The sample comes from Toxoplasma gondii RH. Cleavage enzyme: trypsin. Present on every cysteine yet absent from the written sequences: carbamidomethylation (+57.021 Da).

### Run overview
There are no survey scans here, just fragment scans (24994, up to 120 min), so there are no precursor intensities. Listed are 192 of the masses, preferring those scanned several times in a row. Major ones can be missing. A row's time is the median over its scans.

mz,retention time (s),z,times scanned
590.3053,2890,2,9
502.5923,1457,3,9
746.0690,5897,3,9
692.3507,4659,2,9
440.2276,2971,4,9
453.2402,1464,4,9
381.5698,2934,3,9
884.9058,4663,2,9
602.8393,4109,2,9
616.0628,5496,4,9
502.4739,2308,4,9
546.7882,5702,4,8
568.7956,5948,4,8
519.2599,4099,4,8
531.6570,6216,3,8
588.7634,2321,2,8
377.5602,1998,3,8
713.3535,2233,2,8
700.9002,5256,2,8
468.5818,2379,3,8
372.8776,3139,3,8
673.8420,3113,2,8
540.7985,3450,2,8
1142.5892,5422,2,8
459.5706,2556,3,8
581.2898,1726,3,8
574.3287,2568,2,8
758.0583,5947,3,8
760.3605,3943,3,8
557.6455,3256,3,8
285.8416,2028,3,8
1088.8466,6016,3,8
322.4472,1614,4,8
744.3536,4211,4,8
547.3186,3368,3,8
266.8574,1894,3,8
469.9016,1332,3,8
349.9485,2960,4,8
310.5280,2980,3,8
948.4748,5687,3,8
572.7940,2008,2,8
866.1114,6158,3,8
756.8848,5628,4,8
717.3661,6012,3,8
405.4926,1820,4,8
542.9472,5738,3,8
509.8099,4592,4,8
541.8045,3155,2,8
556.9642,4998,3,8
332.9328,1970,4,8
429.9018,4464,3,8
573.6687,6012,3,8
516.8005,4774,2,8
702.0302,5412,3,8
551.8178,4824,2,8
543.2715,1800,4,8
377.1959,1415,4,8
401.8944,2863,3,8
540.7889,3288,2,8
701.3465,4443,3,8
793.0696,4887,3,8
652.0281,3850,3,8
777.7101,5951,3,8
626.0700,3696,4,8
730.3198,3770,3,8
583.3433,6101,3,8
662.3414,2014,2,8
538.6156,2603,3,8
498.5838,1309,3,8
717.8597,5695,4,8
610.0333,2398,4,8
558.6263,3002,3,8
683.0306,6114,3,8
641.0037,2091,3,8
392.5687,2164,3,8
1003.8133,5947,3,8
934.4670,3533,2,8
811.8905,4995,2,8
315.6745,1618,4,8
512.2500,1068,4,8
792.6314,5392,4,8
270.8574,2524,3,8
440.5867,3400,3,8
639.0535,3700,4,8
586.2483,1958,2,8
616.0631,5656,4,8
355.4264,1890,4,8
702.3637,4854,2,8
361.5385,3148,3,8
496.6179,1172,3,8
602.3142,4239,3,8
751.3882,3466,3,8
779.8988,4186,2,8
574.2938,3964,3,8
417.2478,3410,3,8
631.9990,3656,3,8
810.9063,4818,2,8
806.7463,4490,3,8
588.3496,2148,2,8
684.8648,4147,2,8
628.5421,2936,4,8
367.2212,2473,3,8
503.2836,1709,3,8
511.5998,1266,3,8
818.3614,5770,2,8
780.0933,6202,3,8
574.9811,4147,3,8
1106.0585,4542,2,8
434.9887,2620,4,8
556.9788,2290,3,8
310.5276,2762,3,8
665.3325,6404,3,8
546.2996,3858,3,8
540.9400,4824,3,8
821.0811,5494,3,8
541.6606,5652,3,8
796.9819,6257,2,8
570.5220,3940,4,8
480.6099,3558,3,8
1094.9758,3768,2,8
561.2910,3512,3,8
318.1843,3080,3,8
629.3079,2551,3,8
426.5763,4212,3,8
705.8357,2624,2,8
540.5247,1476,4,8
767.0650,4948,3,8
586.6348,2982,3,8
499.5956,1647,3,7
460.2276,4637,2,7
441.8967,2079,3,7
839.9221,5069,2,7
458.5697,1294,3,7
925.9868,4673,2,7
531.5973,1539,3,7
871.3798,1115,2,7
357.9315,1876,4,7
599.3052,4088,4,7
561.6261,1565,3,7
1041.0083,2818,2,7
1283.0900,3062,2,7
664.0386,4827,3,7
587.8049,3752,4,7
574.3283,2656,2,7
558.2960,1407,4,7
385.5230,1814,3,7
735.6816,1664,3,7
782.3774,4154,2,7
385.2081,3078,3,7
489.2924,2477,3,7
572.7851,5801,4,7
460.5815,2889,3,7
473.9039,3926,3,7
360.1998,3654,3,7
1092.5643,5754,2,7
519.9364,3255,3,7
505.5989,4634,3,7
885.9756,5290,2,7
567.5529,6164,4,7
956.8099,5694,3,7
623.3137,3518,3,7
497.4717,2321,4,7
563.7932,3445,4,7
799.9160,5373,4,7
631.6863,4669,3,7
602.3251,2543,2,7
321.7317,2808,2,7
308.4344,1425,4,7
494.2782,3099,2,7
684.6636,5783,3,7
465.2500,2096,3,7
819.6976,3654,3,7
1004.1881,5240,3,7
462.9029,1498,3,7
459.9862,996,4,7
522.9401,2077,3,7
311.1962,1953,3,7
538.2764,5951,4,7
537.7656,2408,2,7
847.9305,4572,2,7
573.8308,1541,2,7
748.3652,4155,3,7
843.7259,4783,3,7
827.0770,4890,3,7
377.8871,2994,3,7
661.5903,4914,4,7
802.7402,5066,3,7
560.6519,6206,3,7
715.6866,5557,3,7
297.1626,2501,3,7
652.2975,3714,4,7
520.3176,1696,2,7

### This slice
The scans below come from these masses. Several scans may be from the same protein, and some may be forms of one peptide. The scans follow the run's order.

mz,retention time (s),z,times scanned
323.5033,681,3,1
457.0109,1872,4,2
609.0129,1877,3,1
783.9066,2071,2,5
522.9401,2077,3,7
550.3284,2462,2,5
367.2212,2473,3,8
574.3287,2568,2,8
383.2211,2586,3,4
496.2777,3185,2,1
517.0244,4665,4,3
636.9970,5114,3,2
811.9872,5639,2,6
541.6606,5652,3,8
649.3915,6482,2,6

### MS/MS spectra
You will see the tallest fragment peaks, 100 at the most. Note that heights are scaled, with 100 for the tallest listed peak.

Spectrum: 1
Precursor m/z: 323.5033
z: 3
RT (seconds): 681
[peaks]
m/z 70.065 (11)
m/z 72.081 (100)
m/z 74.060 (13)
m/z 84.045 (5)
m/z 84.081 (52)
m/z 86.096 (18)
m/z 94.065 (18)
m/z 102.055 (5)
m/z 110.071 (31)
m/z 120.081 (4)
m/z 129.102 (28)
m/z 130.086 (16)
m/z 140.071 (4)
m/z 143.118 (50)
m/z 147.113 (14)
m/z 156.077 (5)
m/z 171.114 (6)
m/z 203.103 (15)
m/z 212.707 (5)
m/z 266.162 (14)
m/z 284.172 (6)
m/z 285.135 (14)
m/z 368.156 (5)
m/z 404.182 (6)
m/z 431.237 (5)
Candidate peptides:
1) AVTEHFHK (prob. 95%)
Source protein: Acetyl-CoA carboxylase ACC1 (TGRH88_000360, A0A7J6KFZ0)
Peak labels: 147.113 = y1, 74.060 = y1^2, 284.172 = y2, 431.237 = y3, 171.114 = b2, 129.102 = y1-18, 130.086 = y1-17, 266.162 = y2-18, 143.118 = a2, 285.135 = internal-HF, 368.156 = internal-TEH, 72.081 = V immonium, 84.045 = E-18 immonium, 84.081 = K-17 immonium, 102.055 = E immonium, 110.071 = H immonium, 120.081 = F immonium

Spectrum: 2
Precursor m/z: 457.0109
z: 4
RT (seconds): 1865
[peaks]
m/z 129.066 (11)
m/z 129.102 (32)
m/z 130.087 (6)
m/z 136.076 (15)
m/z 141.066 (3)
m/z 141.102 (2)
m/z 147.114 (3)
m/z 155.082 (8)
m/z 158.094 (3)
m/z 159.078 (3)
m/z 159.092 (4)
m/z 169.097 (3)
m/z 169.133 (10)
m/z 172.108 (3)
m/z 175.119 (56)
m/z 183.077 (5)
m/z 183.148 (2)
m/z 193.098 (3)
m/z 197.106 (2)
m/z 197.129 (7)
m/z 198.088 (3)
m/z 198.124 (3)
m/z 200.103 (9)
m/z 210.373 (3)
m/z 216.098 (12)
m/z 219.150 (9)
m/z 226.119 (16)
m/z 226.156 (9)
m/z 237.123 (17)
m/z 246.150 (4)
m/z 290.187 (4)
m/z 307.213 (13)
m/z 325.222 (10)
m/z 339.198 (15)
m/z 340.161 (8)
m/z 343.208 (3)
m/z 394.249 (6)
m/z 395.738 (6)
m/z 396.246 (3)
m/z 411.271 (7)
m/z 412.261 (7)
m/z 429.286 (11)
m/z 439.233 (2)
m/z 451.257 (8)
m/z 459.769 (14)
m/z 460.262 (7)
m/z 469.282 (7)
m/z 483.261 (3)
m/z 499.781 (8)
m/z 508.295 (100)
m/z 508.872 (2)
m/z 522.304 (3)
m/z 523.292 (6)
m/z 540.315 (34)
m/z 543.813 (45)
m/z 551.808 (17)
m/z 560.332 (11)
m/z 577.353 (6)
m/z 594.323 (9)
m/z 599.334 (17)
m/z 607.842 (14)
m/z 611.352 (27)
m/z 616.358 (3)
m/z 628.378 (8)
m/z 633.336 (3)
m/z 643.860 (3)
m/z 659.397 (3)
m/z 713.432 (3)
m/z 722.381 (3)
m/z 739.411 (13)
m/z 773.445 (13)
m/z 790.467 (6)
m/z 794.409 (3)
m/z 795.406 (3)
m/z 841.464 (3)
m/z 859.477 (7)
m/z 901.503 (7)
Candidate peptides:
1) KPVSQAQAPQNVFVRR (prob. 99%)
Source protein: Acetyl-CoA carboxylase ACC1 (TGRH88_000360, A0A7J6KFZ0)
Peak labels: 175.119 = y1, 577.353 = y4, 790.467 = y6, 395.738 = y6^2, 459.769 = y7^2, 508.295 = y8^2, 339.198 = y8^3, 543.813 = y9^2, 607.842 = y10^2, 226.156 = b2, 325.222 = b3, 412.261 = b4, 540.315 = b5, 611.352 = b6, 739.411 = b7, 158.094 = y1-17, 560.332 = y4-17, 659.397 = y5-17, 773.445 = y6-17, 901.503 = y7-17, 451.257 = y7-17^2, 499.781 = y8-17^2, 599.334 = y10-17^2, 307.213 = b3-18, 394.249 = b4-18, 522.304 = b5-18, 523.292 = b5-17, 594.323 = b6-17, 722.381 = b7-17, 141.102 = internal-AP-28, 169.097 = internal-AP, 169.133 = internal-PV-28, 172.108 = internal-QA-28, 197.129 = internal-PV, 198.088 = internal-SQ-18, 198.124 = internal-PQ-28, 200.103 = internal-QA, 216.098 = internal-SQ, 226.119 = internal-PQ, 340.161 = internal-PQN, 439.233 = internal-PQNV

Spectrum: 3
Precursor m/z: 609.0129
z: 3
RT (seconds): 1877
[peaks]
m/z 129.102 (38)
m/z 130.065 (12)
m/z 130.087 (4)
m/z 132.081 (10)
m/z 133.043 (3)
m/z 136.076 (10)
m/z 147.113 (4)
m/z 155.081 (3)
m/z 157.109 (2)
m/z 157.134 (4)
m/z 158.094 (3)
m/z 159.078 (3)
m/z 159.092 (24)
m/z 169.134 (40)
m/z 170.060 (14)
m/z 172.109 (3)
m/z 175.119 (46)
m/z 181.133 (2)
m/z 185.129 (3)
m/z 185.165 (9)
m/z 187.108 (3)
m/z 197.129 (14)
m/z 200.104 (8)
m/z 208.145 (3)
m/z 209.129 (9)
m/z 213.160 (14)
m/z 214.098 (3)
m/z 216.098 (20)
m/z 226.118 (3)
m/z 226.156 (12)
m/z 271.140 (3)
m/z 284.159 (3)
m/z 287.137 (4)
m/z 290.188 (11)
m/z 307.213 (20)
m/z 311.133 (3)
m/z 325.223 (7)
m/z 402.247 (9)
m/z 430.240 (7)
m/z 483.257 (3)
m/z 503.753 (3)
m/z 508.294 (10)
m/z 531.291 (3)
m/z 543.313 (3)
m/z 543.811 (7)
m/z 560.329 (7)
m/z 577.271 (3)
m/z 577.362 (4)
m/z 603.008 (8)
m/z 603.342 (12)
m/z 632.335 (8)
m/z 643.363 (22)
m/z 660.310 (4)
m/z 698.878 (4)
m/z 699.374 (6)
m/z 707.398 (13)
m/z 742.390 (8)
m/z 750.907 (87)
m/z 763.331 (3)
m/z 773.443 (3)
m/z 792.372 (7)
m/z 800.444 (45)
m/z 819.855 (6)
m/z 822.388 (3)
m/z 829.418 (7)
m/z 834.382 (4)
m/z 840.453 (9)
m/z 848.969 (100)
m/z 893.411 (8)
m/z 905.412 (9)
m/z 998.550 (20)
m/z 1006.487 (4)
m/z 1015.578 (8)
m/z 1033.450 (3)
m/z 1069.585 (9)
The same neutral mass as scan 2, in a different charge state and at about the same time. Shared peaks include that scan's b2, b3, y1, y4, y8^2 and y9^2.
Candidate peptides:
1) KPVSQAQAPQNVFVRR (prob. 99%)
Source protein: Acetyl-CoA carboxylase ACC1 (TGRH88_000360, A0A7J6KFZ0)
Peak labels: 175.119 = y1, 577.362 = y4, 1015.578 = y8, 508.294 = y8^2, 543.811 = y9^2, 643.363 = y11^2, 707.398 = y12^2, 750.907 = y13^2, 800.444 = y14^2, 848.969 = y15^2, 226.156 = b2, 325.223 = b3, 157.109 = y1-18, 158.094 = y1-17, 560.329 = y4-17, 773.443 = y6-17, 998.550 = y8-17, 1069.585 = y9-17, 698.878 = y12-17^2, 742.390 = y13-17^2, 840.453 = y15-17^2, 208.145 = b2-18, 209.129 = b2-17, 307.213 = b3-18, 603.008 = parent-18^3, 603.342 = parent-17^3, 169.134 = internal-PV-28, 172.109 = internal-QA-28, 187.108 = internal-VS, 197.129 = internal-PV, 200.104 = internal-QA, 216.098 = internal-SQ, 226.118 = internal-PQ, 271.140 = internal-AQA, 284.159 = internal-PVS, 287.137 = internal-SQA, 483.257 = internal-PVSQA, 699.374 = y12-17^2 iso1

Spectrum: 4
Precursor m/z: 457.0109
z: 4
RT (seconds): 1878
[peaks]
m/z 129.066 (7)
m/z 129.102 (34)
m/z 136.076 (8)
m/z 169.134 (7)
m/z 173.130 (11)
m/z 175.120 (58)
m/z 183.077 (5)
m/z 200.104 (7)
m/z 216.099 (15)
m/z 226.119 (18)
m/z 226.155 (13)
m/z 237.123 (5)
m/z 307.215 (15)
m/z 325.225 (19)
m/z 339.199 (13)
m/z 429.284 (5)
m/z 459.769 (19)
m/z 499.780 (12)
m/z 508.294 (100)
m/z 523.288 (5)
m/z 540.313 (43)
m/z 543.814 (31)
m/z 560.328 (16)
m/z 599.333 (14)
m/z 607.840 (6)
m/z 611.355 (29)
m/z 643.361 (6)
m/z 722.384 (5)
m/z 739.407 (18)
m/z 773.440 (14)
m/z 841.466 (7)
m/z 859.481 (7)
The same precursor as scan 2 and at about the same time. The peaks in common include that scan's b6, b7, y1, y7^2, y8^2, y8^3, y9^2 and y10^2.
Candidate peptides:
1) KPVSQAQAPQNVFVRR (prob. 99%)
Source protein: Acetyl-CoA carboxylase ACC1 (TGRH88_000360, A0A7J6KFZ0)
Peak labels: 175.120 = y1, 459.769 = y7^2, 508.294 = y8^2, 339.199 = y8^3, 543.814 = y9^2, 607.840 = y10^2, 643.361 = y11^2, 226.155 = b2, 325.225 = b3, 540.313 = b5, 611.355 = b6, 739.407 = b7, 560.328 = y4-17, 773.440 = y6-17, 499.780 = y8-17^2, 599.333 = y10-17^2, 307.215 = b3-18, 523.288 = b5-17, 722.384 = b7-17, 200.104 = internal-QA, 216.099 = internal-SQ, 226.119 = internal-PQ

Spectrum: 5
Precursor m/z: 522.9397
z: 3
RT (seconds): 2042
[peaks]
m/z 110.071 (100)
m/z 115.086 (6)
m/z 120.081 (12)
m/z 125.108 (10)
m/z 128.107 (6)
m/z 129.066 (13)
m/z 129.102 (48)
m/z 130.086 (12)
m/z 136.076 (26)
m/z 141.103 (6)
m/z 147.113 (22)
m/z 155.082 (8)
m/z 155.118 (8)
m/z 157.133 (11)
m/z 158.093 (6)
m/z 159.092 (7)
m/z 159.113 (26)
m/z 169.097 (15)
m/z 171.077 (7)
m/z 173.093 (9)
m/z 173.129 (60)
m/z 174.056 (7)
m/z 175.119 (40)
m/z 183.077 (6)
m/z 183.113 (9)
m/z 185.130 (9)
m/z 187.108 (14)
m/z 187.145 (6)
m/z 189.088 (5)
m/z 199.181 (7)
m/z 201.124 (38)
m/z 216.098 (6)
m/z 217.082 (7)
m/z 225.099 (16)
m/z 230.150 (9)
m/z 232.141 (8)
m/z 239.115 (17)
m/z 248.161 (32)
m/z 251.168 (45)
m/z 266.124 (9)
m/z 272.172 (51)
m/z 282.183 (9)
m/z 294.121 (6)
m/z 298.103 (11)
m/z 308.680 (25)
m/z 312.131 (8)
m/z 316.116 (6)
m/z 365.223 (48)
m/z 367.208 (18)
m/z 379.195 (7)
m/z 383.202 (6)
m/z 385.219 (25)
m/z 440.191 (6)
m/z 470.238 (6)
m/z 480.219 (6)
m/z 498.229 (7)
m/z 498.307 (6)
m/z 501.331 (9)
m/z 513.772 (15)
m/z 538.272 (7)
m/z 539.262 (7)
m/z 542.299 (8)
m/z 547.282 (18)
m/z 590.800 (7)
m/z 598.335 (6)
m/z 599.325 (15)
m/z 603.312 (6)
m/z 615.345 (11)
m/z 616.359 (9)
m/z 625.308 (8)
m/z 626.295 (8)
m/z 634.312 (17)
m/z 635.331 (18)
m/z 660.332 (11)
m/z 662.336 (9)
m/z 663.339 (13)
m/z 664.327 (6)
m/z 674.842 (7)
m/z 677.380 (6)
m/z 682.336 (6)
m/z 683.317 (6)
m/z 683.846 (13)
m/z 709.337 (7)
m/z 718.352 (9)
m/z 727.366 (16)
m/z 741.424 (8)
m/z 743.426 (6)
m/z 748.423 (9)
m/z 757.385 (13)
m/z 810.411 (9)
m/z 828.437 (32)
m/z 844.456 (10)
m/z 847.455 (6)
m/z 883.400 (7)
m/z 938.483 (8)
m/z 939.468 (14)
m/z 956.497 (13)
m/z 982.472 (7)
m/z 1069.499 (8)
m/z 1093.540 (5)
Candidate peptides:
1) LSVSSHQGSWLHTK (prob. 99%)
Source protein: Acetyl-CoA carboxylase ACC1 (TGRH88_000360, A0A7J6KFZ0)
Peak labels: 147.113 = y1, 248.161 = y2, 385.219 = y3, 498.307 = y4, 828.437 = y7, 956.497 = y8, 1093.540 = y9, 547.282 = y9^2, 590.800 = y10^2, 634.312 = y11^2, 683.846 = y12^2, 727.366 = y13^2, 201.124 = b2, 1069.499 = b10, 660.332 = b12^2, 129.102 = y1-18, 130.086 = y1-17, 230.150 = y2-18, 367.208 = y3-18, 938.483 = y8-18, 939.468 = y8-17, 470.238 = y8-17^2, 538.272 = y9-18^2, 625.308 = y11-18^2, 674.842 = y12-18^2, 718.352 = y13-18^2, 183.113 = b2-18, 282.183 = b3-18, 173.129 = a2, 159.113 = internal-SV-28, 169.097 = internal-SV-18, 187.108 = internal-SV, 225.099 = internal-SH, 239.115 = internal-HT, 266.124 = internal-HQ, 294.121 = internal-SSH-18, 312.131 = internal-SSH, 440.191 = internal-SSHQ, 110.071 = H immonium, 159.092 = W immonium

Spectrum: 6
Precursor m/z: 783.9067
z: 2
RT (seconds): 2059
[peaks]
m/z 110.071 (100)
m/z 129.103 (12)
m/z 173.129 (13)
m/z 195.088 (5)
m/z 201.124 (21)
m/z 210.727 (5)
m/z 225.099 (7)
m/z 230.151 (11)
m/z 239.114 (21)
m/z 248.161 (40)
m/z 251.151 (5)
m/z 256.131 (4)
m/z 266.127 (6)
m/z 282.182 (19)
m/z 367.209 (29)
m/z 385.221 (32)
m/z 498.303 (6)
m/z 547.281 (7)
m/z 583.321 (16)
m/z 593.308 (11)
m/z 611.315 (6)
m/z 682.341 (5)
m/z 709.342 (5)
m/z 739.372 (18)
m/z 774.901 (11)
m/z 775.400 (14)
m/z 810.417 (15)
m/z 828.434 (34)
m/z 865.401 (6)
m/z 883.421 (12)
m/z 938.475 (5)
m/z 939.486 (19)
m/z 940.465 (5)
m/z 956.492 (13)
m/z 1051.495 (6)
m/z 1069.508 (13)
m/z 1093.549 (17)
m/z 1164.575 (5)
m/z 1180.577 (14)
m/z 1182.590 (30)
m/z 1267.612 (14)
The same neutral mass as scan 5, at another charge and at about the same time. The peaks in common include that scan's b10, y2, y3, y4, y7, y8, y9 and y9^2.
Candidate peptides:
1) LSVSSHQGSWLHTK (prob. 99%)
Source protein: Acetyl-CoA carboxylase ACC1 (TGRH88_000360, A0A7J6KFZ0)
Peak labels: 248.161 = y2, 385.221 = y3, 498.303 = y4, 828.434 = y7, 956.492 = y8, 1093.549 = y9, 547.281 = y9^2, 1180.577 = y10, 1267.612 = y11, 201.124 = b2, 611.315 = b6, 739.372 = b7, 883.421 = b9, 1069.508 = b10, 1182.590 = b11, 129.103 = y1-18, 230.151 = y2-18, 367.209 = y3-18, 810.417 = y7-18, 938.475 = y8-18, 282.182 = b3-18, 593.308 = b6-18, 865.401 = b9-18, 1051.495 = b10-18, 1164.575 = b11-18, 173.129 = a2, 583.321 = a6, 774.901 = parent-18^2, 775.400 = parent-17^2, 225.099 = internal-SH, 239.114 = internal-HT, 251.151 = internal-LH, 266.127 = internal-HQ, 110.071 = H immonium

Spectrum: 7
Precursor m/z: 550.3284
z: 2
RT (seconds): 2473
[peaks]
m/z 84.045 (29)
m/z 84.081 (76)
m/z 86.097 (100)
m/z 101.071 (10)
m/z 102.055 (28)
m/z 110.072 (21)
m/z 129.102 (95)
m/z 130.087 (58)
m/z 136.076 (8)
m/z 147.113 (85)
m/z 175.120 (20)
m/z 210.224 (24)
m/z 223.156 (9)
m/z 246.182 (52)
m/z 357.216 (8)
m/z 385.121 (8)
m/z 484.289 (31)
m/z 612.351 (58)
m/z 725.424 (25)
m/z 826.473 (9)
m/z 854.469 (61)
Candidate peptides:
1) LRVDQIEVK (prob. 99%)
Source protein: Acetyl-CoA carboxylase ACC1 (TGRH88_000360, A0A7J6KFZ0)
Peak labels: 147.113 = y1, 246.182 = y2, 484.289 = b4, 612.351 = b5, 725.424 = b6, 854.469 = b7, 129.102 = y1-18, 130.087 = y1-17, 357.216 = y3-18, 84.045 = E-18 immonium, 84.081 = K-17 immonium, 86.097 = L/I immonium, 101.071 = Q immonium, 102.055 = E immonium

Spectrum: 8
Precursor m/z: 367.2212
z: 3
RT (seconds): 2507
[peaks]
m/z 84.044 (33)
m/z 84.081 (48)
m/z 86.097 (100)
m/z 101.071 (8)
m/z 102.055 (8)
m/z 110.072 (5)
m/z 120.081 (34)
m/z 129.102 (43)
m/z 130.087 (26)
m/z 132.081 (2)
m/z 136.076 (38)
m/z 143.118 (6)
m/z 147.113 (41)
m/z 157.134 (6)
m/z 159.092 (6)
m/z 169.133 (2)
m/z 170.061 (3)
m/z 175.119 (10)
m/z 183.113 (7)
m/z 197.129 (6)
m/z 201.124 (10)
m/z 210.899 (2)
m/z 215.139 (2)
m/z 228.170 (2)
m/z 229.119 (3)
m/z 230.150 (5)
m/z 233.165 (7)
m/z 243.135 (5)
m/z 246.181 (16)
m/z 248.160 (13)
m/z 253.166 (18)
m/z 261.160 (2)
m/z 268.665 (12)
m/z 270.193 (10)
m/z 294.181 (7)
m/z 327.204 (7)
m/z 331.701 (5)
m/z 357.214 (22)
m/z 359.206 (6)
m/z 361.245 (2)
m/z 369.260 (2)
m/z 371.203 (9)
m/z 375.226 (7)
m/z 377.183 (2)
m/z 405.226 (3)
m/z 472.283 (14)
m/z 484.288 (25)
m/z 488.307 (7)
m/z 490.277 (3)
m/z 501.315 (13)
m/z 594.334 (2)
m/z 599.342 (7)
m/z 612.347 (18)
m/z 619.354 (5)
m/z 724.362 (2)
The same neutral mass as scan 7, at another charge. Recurring here: scan 7's b4, b5, y1 and y2.
Candidate peptides:
1) LRVDQIEVK (prob. 99%)
Source protein: Acetyl-CoA carboxylase ACC1 (TGRH88_000360, A0A7J6KFZ0)
Peak labels: 147.113 = y1, 246.181 = y2, 375.226 = y3, 488.307 = y4, 270.193 = b2, 369.260 = b3, 484.288 = b4, 612.347 = b5, 129.102 = y1-18, 130.087 = y1-17, 228.170 = y2-18, 357.214 = y3-18, 599.342 = y5-17, 253.166 = b2-17, 594.334 = b5-18, 201.124 = internal-EV-28, 215.139 = internal-IE-28, 229.119 = internal-EV, 243.135 = internal-IE, 371.203 = internal-RVD, 84.044 = E-18 immonium, 84.081 = K-17 immonium, 86.097 = L/I immonium, 101.071 = Q immonium, 102.055 = E immonium

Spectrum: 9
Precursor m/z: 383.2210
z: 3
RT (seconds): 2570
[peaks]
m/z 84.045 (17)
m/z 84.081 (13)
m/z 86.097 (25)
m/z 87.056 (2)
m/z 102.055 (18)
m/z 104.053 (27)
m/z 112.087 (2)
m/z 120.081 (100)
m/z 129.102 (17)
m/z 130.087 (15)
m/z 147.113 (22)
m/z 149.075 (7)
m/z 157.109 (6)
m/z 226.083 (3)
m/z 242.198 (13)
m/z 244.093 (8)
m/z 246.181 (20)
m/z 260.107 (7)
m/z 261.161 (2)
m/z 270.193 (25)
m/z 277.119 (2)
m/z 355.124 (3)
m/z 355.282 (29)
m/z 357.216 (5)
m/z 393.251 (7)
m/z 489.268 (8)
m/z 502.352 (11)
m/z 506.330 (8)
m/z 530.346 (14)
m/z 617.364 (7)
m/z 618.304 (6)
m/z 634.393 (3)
Candidate peptides:
1) RLIFENEVK (prob. 99%)
Source protein: Acetyl-CoA carboxylase ACC1 (TGRH88_000360, A0A7J6KFZ0)
Peak labels: 147.113 = y1, 246.181 = y2, 489.268 = y4, 270.193 = b2, 530.346 = b4, 129.102 = y1-18, 130.087 = y1-17, 357.216 = y3-18, 242.198 = a2, 355.282 = a3, 502.352 = a4, 226.083 = internal-EN-18, 244.093 = internal-EN, 261.161 = internal-IF, 277.119 = internal-FE, 84.045 = E-18 immonium, 84.081 = K-17 immonium, 86.097 = L/I immonium, 87.056 = N immonium, 102.055 = E immonium, 112.087 = R-17 immonium, 120.081 = F immonium

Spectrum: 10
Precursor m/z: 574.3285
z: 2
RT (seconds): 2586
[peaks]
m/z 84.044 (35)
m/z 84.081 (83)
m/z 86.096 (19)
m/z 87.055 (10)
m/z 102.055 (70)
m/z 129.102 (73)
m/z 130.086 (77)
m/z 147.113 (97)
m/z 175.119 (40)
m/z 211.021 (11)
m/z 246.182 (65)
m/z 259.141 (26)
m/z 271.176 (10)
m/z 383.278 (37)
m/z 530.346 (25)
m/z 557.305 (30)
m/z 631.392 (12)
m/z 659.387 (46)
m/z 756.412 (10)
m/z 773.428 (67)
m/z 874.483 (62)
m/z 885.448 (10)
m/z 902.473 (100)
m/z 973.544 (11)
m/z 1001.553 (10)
The same neutral mass as scan 9, in a different charge state and at about the same time. Recurring here: that scan's b4, y1 and y2.
Candidate peptides:
1) RLIFENEVK (prob. 99%)
Source protein: Acetyl-CoA carboxylase ACC1 (TGRH88_000360, A0A7J6KFZ0)
Peak labels: 147.113 = y1, 246.182 = y2, 383.278 = b3, 530.346 = b4, 659.387 = b5, 773.428 = b6, 902.473 = b7, 1001.553 = b8, 129.102 = y1-18, 130.086 = y1-17, 973.544 = y8-18, 756.412 = b6-17, 885.448 = b7-17, 631.392 = a5, 874.483 = a7, 84.044 = E-18 immonium, 84.081 = K-17 immonium, 86.096 = L/I immonium, 87.055 = N immonium, 102.055 = E immonium

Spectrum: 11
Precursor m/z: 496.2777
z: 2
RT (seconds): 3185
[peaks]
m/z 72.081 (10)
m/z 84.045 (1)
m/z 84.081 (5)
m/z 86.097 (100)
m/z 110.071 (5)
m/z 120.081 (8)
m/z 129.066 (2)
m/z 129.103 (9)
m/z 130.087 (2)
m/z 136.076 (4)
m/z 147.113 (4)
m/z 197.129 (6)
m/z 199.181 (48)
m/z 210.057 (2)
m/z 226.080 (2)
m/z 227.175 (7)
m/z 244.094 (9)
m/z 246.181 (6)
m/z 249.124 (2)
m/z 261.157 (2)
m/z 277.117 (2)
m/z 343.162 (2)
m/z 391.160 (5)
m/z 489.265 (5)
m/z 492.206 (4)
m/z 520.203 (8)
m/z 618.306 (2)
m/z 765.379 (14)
Compared with scan 9, the neutral mass is about 156.10 Da lighter. The peaks in common include scan 9's y1, y2 and y4.
Candidate peptides:
1) LIFENEVK (prob. 99%)
Source protein: Acetyl-CoA carboxylase ACC1 (TGRH88_000360, A0A7J6KFZ0)
Peak labels: 147.113 = y1, 246.181 = y2, 489.265 = y4, 618.306 = y5, 765.379 = y6, 227.175 = b2, 129.103 = y1-18, 130.087 = y1-17, 199.181 = a2, 226.080 = internal-EN-18, 244.094 = internal-EN, 249.124 = internal-FE-28, 261.157 = internal-IF, 277.117 = internal-FE, 343.162 = internal-NEV, 391.160 = internal-FEN, 520.203 = internal-FENE, 72.081 = V immonium, 84.045 = E-18 immonium, 84.081 = K-17 immonium, 86.097 = L/I immonium, 120.081 = F immonium

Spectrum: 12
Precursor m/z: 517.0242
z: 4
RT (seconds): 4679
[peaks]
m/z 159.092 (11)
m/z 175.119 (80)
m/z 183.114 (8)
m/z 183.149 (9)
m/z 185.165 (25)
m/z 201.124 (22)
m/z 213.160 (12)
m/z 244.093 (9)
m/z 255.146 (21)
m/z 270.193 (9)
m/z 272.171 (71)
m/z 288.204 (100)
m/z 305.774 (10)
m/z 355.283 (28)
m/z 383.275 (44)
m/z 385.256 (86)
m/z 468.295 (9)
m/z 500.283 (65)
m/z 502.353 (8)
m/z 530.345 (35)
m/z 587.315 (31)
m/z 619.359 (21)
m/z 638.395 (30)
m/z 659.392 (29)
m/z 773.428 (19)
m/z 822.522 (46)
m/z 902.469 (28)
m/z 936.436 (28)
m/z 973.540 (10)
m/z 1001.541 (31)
Relative to scan 10, this peptide measures about 917.43 Da heavier. Shared peaks include scan 10's b3, b4, b5, b6, b7 and b8.
Candidate peptides:
1) RLIFENEVKSDFSDLPR (prob. 99%)
Source protein: Acetyl-CoA carboxylase ACC1 (TGRH88_000360, A0A7J6KFZ0)
Peak labels: 175.119 = y1, 272.171 = y2, 385.256 = y3, 500.283 = y4, 587.315 = y5, 936.436 = y8, 270.193 = b2, 383.275 = b3, 530.345 = b4, 659.392 = b5, 773.428 = b6, 902.469 = b7, 1001.541 = b8, 255.146 = y2-17, 355.283 = a3, 502.353 = a4, 973.540 = a8, 244.093 = internal-EN

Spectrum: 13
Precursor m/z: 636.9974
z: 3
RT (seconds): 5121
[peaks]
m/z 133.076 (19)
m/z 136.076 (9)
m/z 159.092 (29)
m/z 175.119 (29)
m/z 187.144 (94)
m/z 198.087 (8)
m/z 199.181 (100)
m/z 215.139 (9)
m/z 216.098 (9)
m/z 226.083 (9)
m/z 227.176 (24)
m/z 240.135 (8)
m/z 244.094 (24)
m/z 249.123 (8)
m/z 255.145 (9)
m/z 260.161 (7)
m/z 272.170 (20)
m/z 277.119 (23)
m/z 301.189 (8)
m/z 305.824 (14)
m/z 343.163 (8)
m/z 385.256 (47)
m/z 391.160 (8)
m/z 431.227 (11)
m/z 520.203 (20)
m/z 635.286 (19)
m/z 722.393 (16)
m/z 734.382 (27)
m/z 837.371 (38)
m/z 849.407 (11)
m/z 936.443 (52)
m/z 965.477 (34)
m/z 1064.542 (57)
Against scan 12, the neutral mass is about 156.10 Da lighter. Recurring here: that scan's y1, y2, y3 and y8. Shifted by that mass: that scan's b3 to 227.176 (b2 here).
Candidate peptides:
1) LIFENEVKSDFSDLPR (prob. 99%)
Source protein: Acetyl-CoA carboxylase ACC1 (TGRH88_000360, A0A7J6KFZ0)
Peak labels: 175.119 = y1, 272.170 = y2, 385.256 = y3, 734.382 = y6, 849.407 = y7, 936.443 = y8, 1064.542 = y9, 227.176 = b2, 255.145 = y2-17, 199.181 = a2, 216.098 = internal-EN-28, 226.083 = internal-EN-18, 244.094 = internal-EN, 249.123 = internal-FE-28, 277.119 = internal-FE, 343.163 = internal-NEV, 391.160 = internal-FEN, 520.203 = internal-FENE

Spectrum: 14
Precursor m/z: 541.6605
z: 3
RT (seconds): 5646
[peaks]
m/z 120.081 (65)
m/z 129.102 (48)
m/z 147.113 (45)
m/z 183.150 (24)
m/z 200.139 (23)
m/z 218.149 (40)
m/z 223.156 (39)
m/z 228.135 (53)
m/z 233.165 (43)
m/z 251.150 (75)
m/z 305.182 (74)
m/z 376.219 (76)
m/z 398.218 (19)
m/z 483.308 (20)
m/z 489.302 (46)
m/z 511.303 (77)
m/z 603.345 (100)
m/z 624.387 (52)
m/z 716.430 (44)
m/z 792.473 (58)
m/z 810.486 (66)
Candidate peptides:
1) LFLHIVSPLNLASAK (prob. 98%)
Source protein: Acetyl-CoA carboxylase ACC1 (TGRH88_000360, A0A7J6KFZ0)
Peak labels: 147.113 = y1, 218.149 = y2, 305.182 = y3, 376.219 = y4, 489.302 = y5, 603.345 = y6, 716.430 = y7, 511.303 = b4, 624.387 = b5, 810.486 = b7, 129.102 = y1-18, 200.139 = y2-18, 792.473 = b7-18, 233.165 = a2, 483.308 = a4, 223.156 = internal-LH-28, 228.135 = internal-LN, 251.150 = internal-LH, 398.218 = internal-FLH, 120.081 = F immonium

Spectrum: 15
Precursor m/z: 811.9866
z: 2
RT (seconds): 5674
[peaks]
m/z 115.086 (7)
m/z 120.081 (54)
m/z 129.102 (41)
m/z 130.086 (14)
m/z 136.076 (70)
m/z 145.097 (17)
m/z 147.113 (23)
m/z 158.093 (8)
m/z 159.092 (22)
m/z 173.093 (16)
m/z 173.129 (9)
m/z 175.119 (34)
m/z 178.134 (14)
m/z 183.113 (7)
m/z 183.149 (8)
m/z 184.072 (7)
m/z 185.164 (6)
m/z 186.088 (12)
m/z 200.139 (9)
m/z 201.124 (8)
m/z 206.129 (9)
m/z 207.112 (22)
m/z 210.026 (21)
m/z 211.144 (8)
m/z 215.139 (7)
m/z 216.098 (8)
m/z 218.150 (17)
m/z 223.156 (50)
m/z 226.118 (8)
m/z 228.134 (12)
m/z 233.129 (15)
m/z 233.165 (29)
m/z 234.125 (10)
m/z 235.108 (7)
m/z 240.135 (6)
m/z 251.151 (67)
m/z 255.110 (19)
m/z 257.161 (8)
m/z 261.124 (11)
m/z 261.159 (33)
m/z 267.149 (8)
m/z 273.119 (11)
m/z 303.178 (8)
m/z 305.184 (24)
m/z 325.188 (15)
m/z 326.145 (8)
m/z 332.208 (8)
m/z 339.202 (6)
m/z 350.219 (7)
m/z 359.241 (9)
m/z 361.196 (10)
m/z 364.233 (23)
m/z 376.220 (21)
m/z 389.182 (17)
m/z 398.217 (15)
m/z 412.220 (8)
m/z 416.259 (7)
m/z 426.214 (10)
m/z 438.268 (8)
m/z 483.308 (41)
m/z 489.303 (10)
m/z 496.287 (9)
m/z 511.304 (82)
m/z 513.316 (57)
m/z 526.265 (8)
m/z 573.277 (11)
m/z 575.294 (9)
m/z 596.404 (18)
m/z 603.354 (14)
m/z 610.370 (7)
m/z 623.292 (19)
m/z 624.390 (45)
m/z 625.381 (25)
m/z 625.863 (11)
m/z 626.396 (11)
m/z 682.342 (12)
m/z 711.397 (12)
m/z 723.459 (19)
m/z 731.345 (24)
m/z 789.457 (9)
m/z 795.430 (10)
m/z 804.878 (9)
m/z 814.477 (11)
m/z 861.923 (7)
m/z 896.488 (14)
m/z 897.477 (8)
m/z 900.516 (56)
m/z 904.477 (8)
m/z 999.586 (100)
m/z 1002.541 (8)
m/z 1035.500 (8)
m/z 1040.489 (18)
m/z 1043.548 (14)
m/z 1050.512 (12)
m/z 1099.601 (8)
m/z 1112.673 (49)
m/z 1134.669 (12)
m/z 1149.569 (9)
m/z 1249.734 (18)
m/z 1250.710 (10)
Same neutral mass as scan 14, in a different charge state and at about the same time. The peaks in common include scan 14's b4, b5, y1, y2, y3, y4, y5 and y6.
Candidate peptides:
1) LFLHIVSPLNLASAK (prob. 99%)
Source protein: Acetyl-CoA carboxylase ACC1 (TGRH88_000360, A0A7J6KFZ0)
Peak labels: 147.113 = y1, 218.150 = y2, 305.184 = y3, 376.220 = y4, 489.303 = y5, 603.354 = y6, 900.516 = y9, 999.586 = y10, 1112.673 = y11, 1249.734 = y12, 261.159 = b2, 511.304 = b4, 624.390 = b5, 723.459 = b6, 1134.669 = b10, 129.102 = y1-18, 130.086 = y1-17, 200.139 = y2-18, 201.124 = y2-17, 233.165 = a2, 483.308 = a4, 325.188 = internal-PLN, 350.219 = internal-HIV, 364.233 = internal-LHI, 398.217 = internal-FLH, 412.220 = internal-SPLN, 120.081 = F immonium

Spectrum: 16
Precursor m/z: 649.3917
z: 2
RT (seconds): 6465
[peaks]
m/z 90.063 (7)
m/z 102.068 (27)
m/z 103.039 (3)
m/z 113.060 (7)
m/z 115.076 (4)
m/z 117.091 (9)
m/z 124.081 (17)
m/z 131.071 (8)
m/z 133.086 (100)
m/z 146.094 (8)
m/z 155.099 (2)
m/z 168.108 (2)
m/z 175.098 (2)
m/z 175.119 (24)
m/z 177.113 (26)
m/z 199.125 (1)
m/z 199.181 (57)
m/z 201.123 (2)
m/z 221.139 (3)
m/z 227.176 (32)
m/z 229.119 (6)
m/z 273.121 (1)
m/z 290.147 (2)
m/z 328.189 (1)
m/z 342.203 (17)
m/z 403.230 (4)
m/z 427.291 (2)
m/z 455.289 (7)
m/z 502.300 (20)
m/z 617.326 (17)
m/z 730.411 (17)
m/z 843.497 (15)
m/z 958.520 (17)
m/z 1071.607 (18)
Candidate peptides:
1) ILLDLLDVLDR (prob. 99%)
Source protein: Acetyl-CoA carboxylase ACC1 (TGRH88_000360, A0A7J6KFZ0)
Peak labels: 175.119 = y1, 290.147 = y2, 403.230 = y3, 502.300 = y4, 617.326 = y5, 730.411 = y6, 843.497 = y7, 958.520 = y8, 1071.607 = y9, 227.176 = b2, 455.289 = b4, 273.121 = y2-17, 199.181 = a2, 427.291 = a4, 201.123 = internal-LD-28, 229.119 = internal-LD, 328.189 = internal-LDV, 342.203 = internal-LLD

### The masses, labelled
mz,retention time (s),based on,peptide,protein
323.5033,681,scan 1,AVTEHFHK,Acetyl-CoA carboxylase ACC1 (A0A7J6KFZ0)
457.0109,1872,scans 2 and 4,KPVSQAQAPQNVFVRR,Acetyl-CoA carboxylase ACC1 (A0A7J6KFZ0)
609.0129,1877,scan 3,KPVSQAQAPQNVFVRR,Acetyl-CoA carboxylase ACC1 (A0A7J6KFZ0)
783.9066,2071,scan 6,LSVSSHQGSWLHTK,Acetyl-CoA carboxylase ACC1 (A0A7J6KFZ0)
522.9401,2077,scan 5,LSVSSHQGSWLHTK,Acetyl-CoA carboxylase ACC1 (A0A7J6KFZ0)
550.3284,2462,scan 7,LRVDQIEVK,Acetyl-CoA carboxylase ACC1 (A0A7J6KFZ0)
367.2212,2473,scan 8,LRVDQIEVK,Acetyl-CoA carboxylase ACC1 (A0A7J6KFZ0)
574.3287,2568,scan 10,RLIFENEVK,Acetyl-CoA carboxylase ACC1 (A0A7J6KFZ0)
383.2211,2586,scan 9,RLIFENEVK,Acetyl-CoA carboxylase ACC1 (A0A7J6KFZ0)
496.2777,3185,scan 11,LIFENEVK,Acetyl-CoA carboxylase ACC1 (A0A7J6KFZ0)
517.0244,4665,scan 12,RLIFENEVKSDFSDLPR,Acetyl-CoA carboxylase ACC1 (A0A7J6KFZ0)
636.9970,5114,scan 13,LIFENEVKSDFSDLPR,Acetyl-CoA carboxylase ACC1 (A0A7J6KFZ0)
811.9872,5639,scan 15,LFLHIVSPLNLASAK,Acetyl-CoA carboxylase ACC1 (A0A7J6KFZ0)
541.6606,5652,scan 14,LFLHIVSPLNLASAK,Acetyl-CoA carboxylase ACC1 (A0A7J6KFZ0)
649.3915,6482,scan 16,ILLDLLDVLDR,Acetyl-CoA carboxylase ACC1 (A0A7J6KFZ0)

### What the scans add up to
- Scans 1, 2, 3, 4, 5, 6, 7, 8, 9, 10, 11, 12, 13, 14, 15 and 16: 10 peptides of Acetyl-CoA carboxylase ACC1 (TGRH88_000360, A0A7J6KFZ0). These scans cover residues 1546-1588, 1603-1625, 1641-1649 and 1689-1702 of its 2600 residues.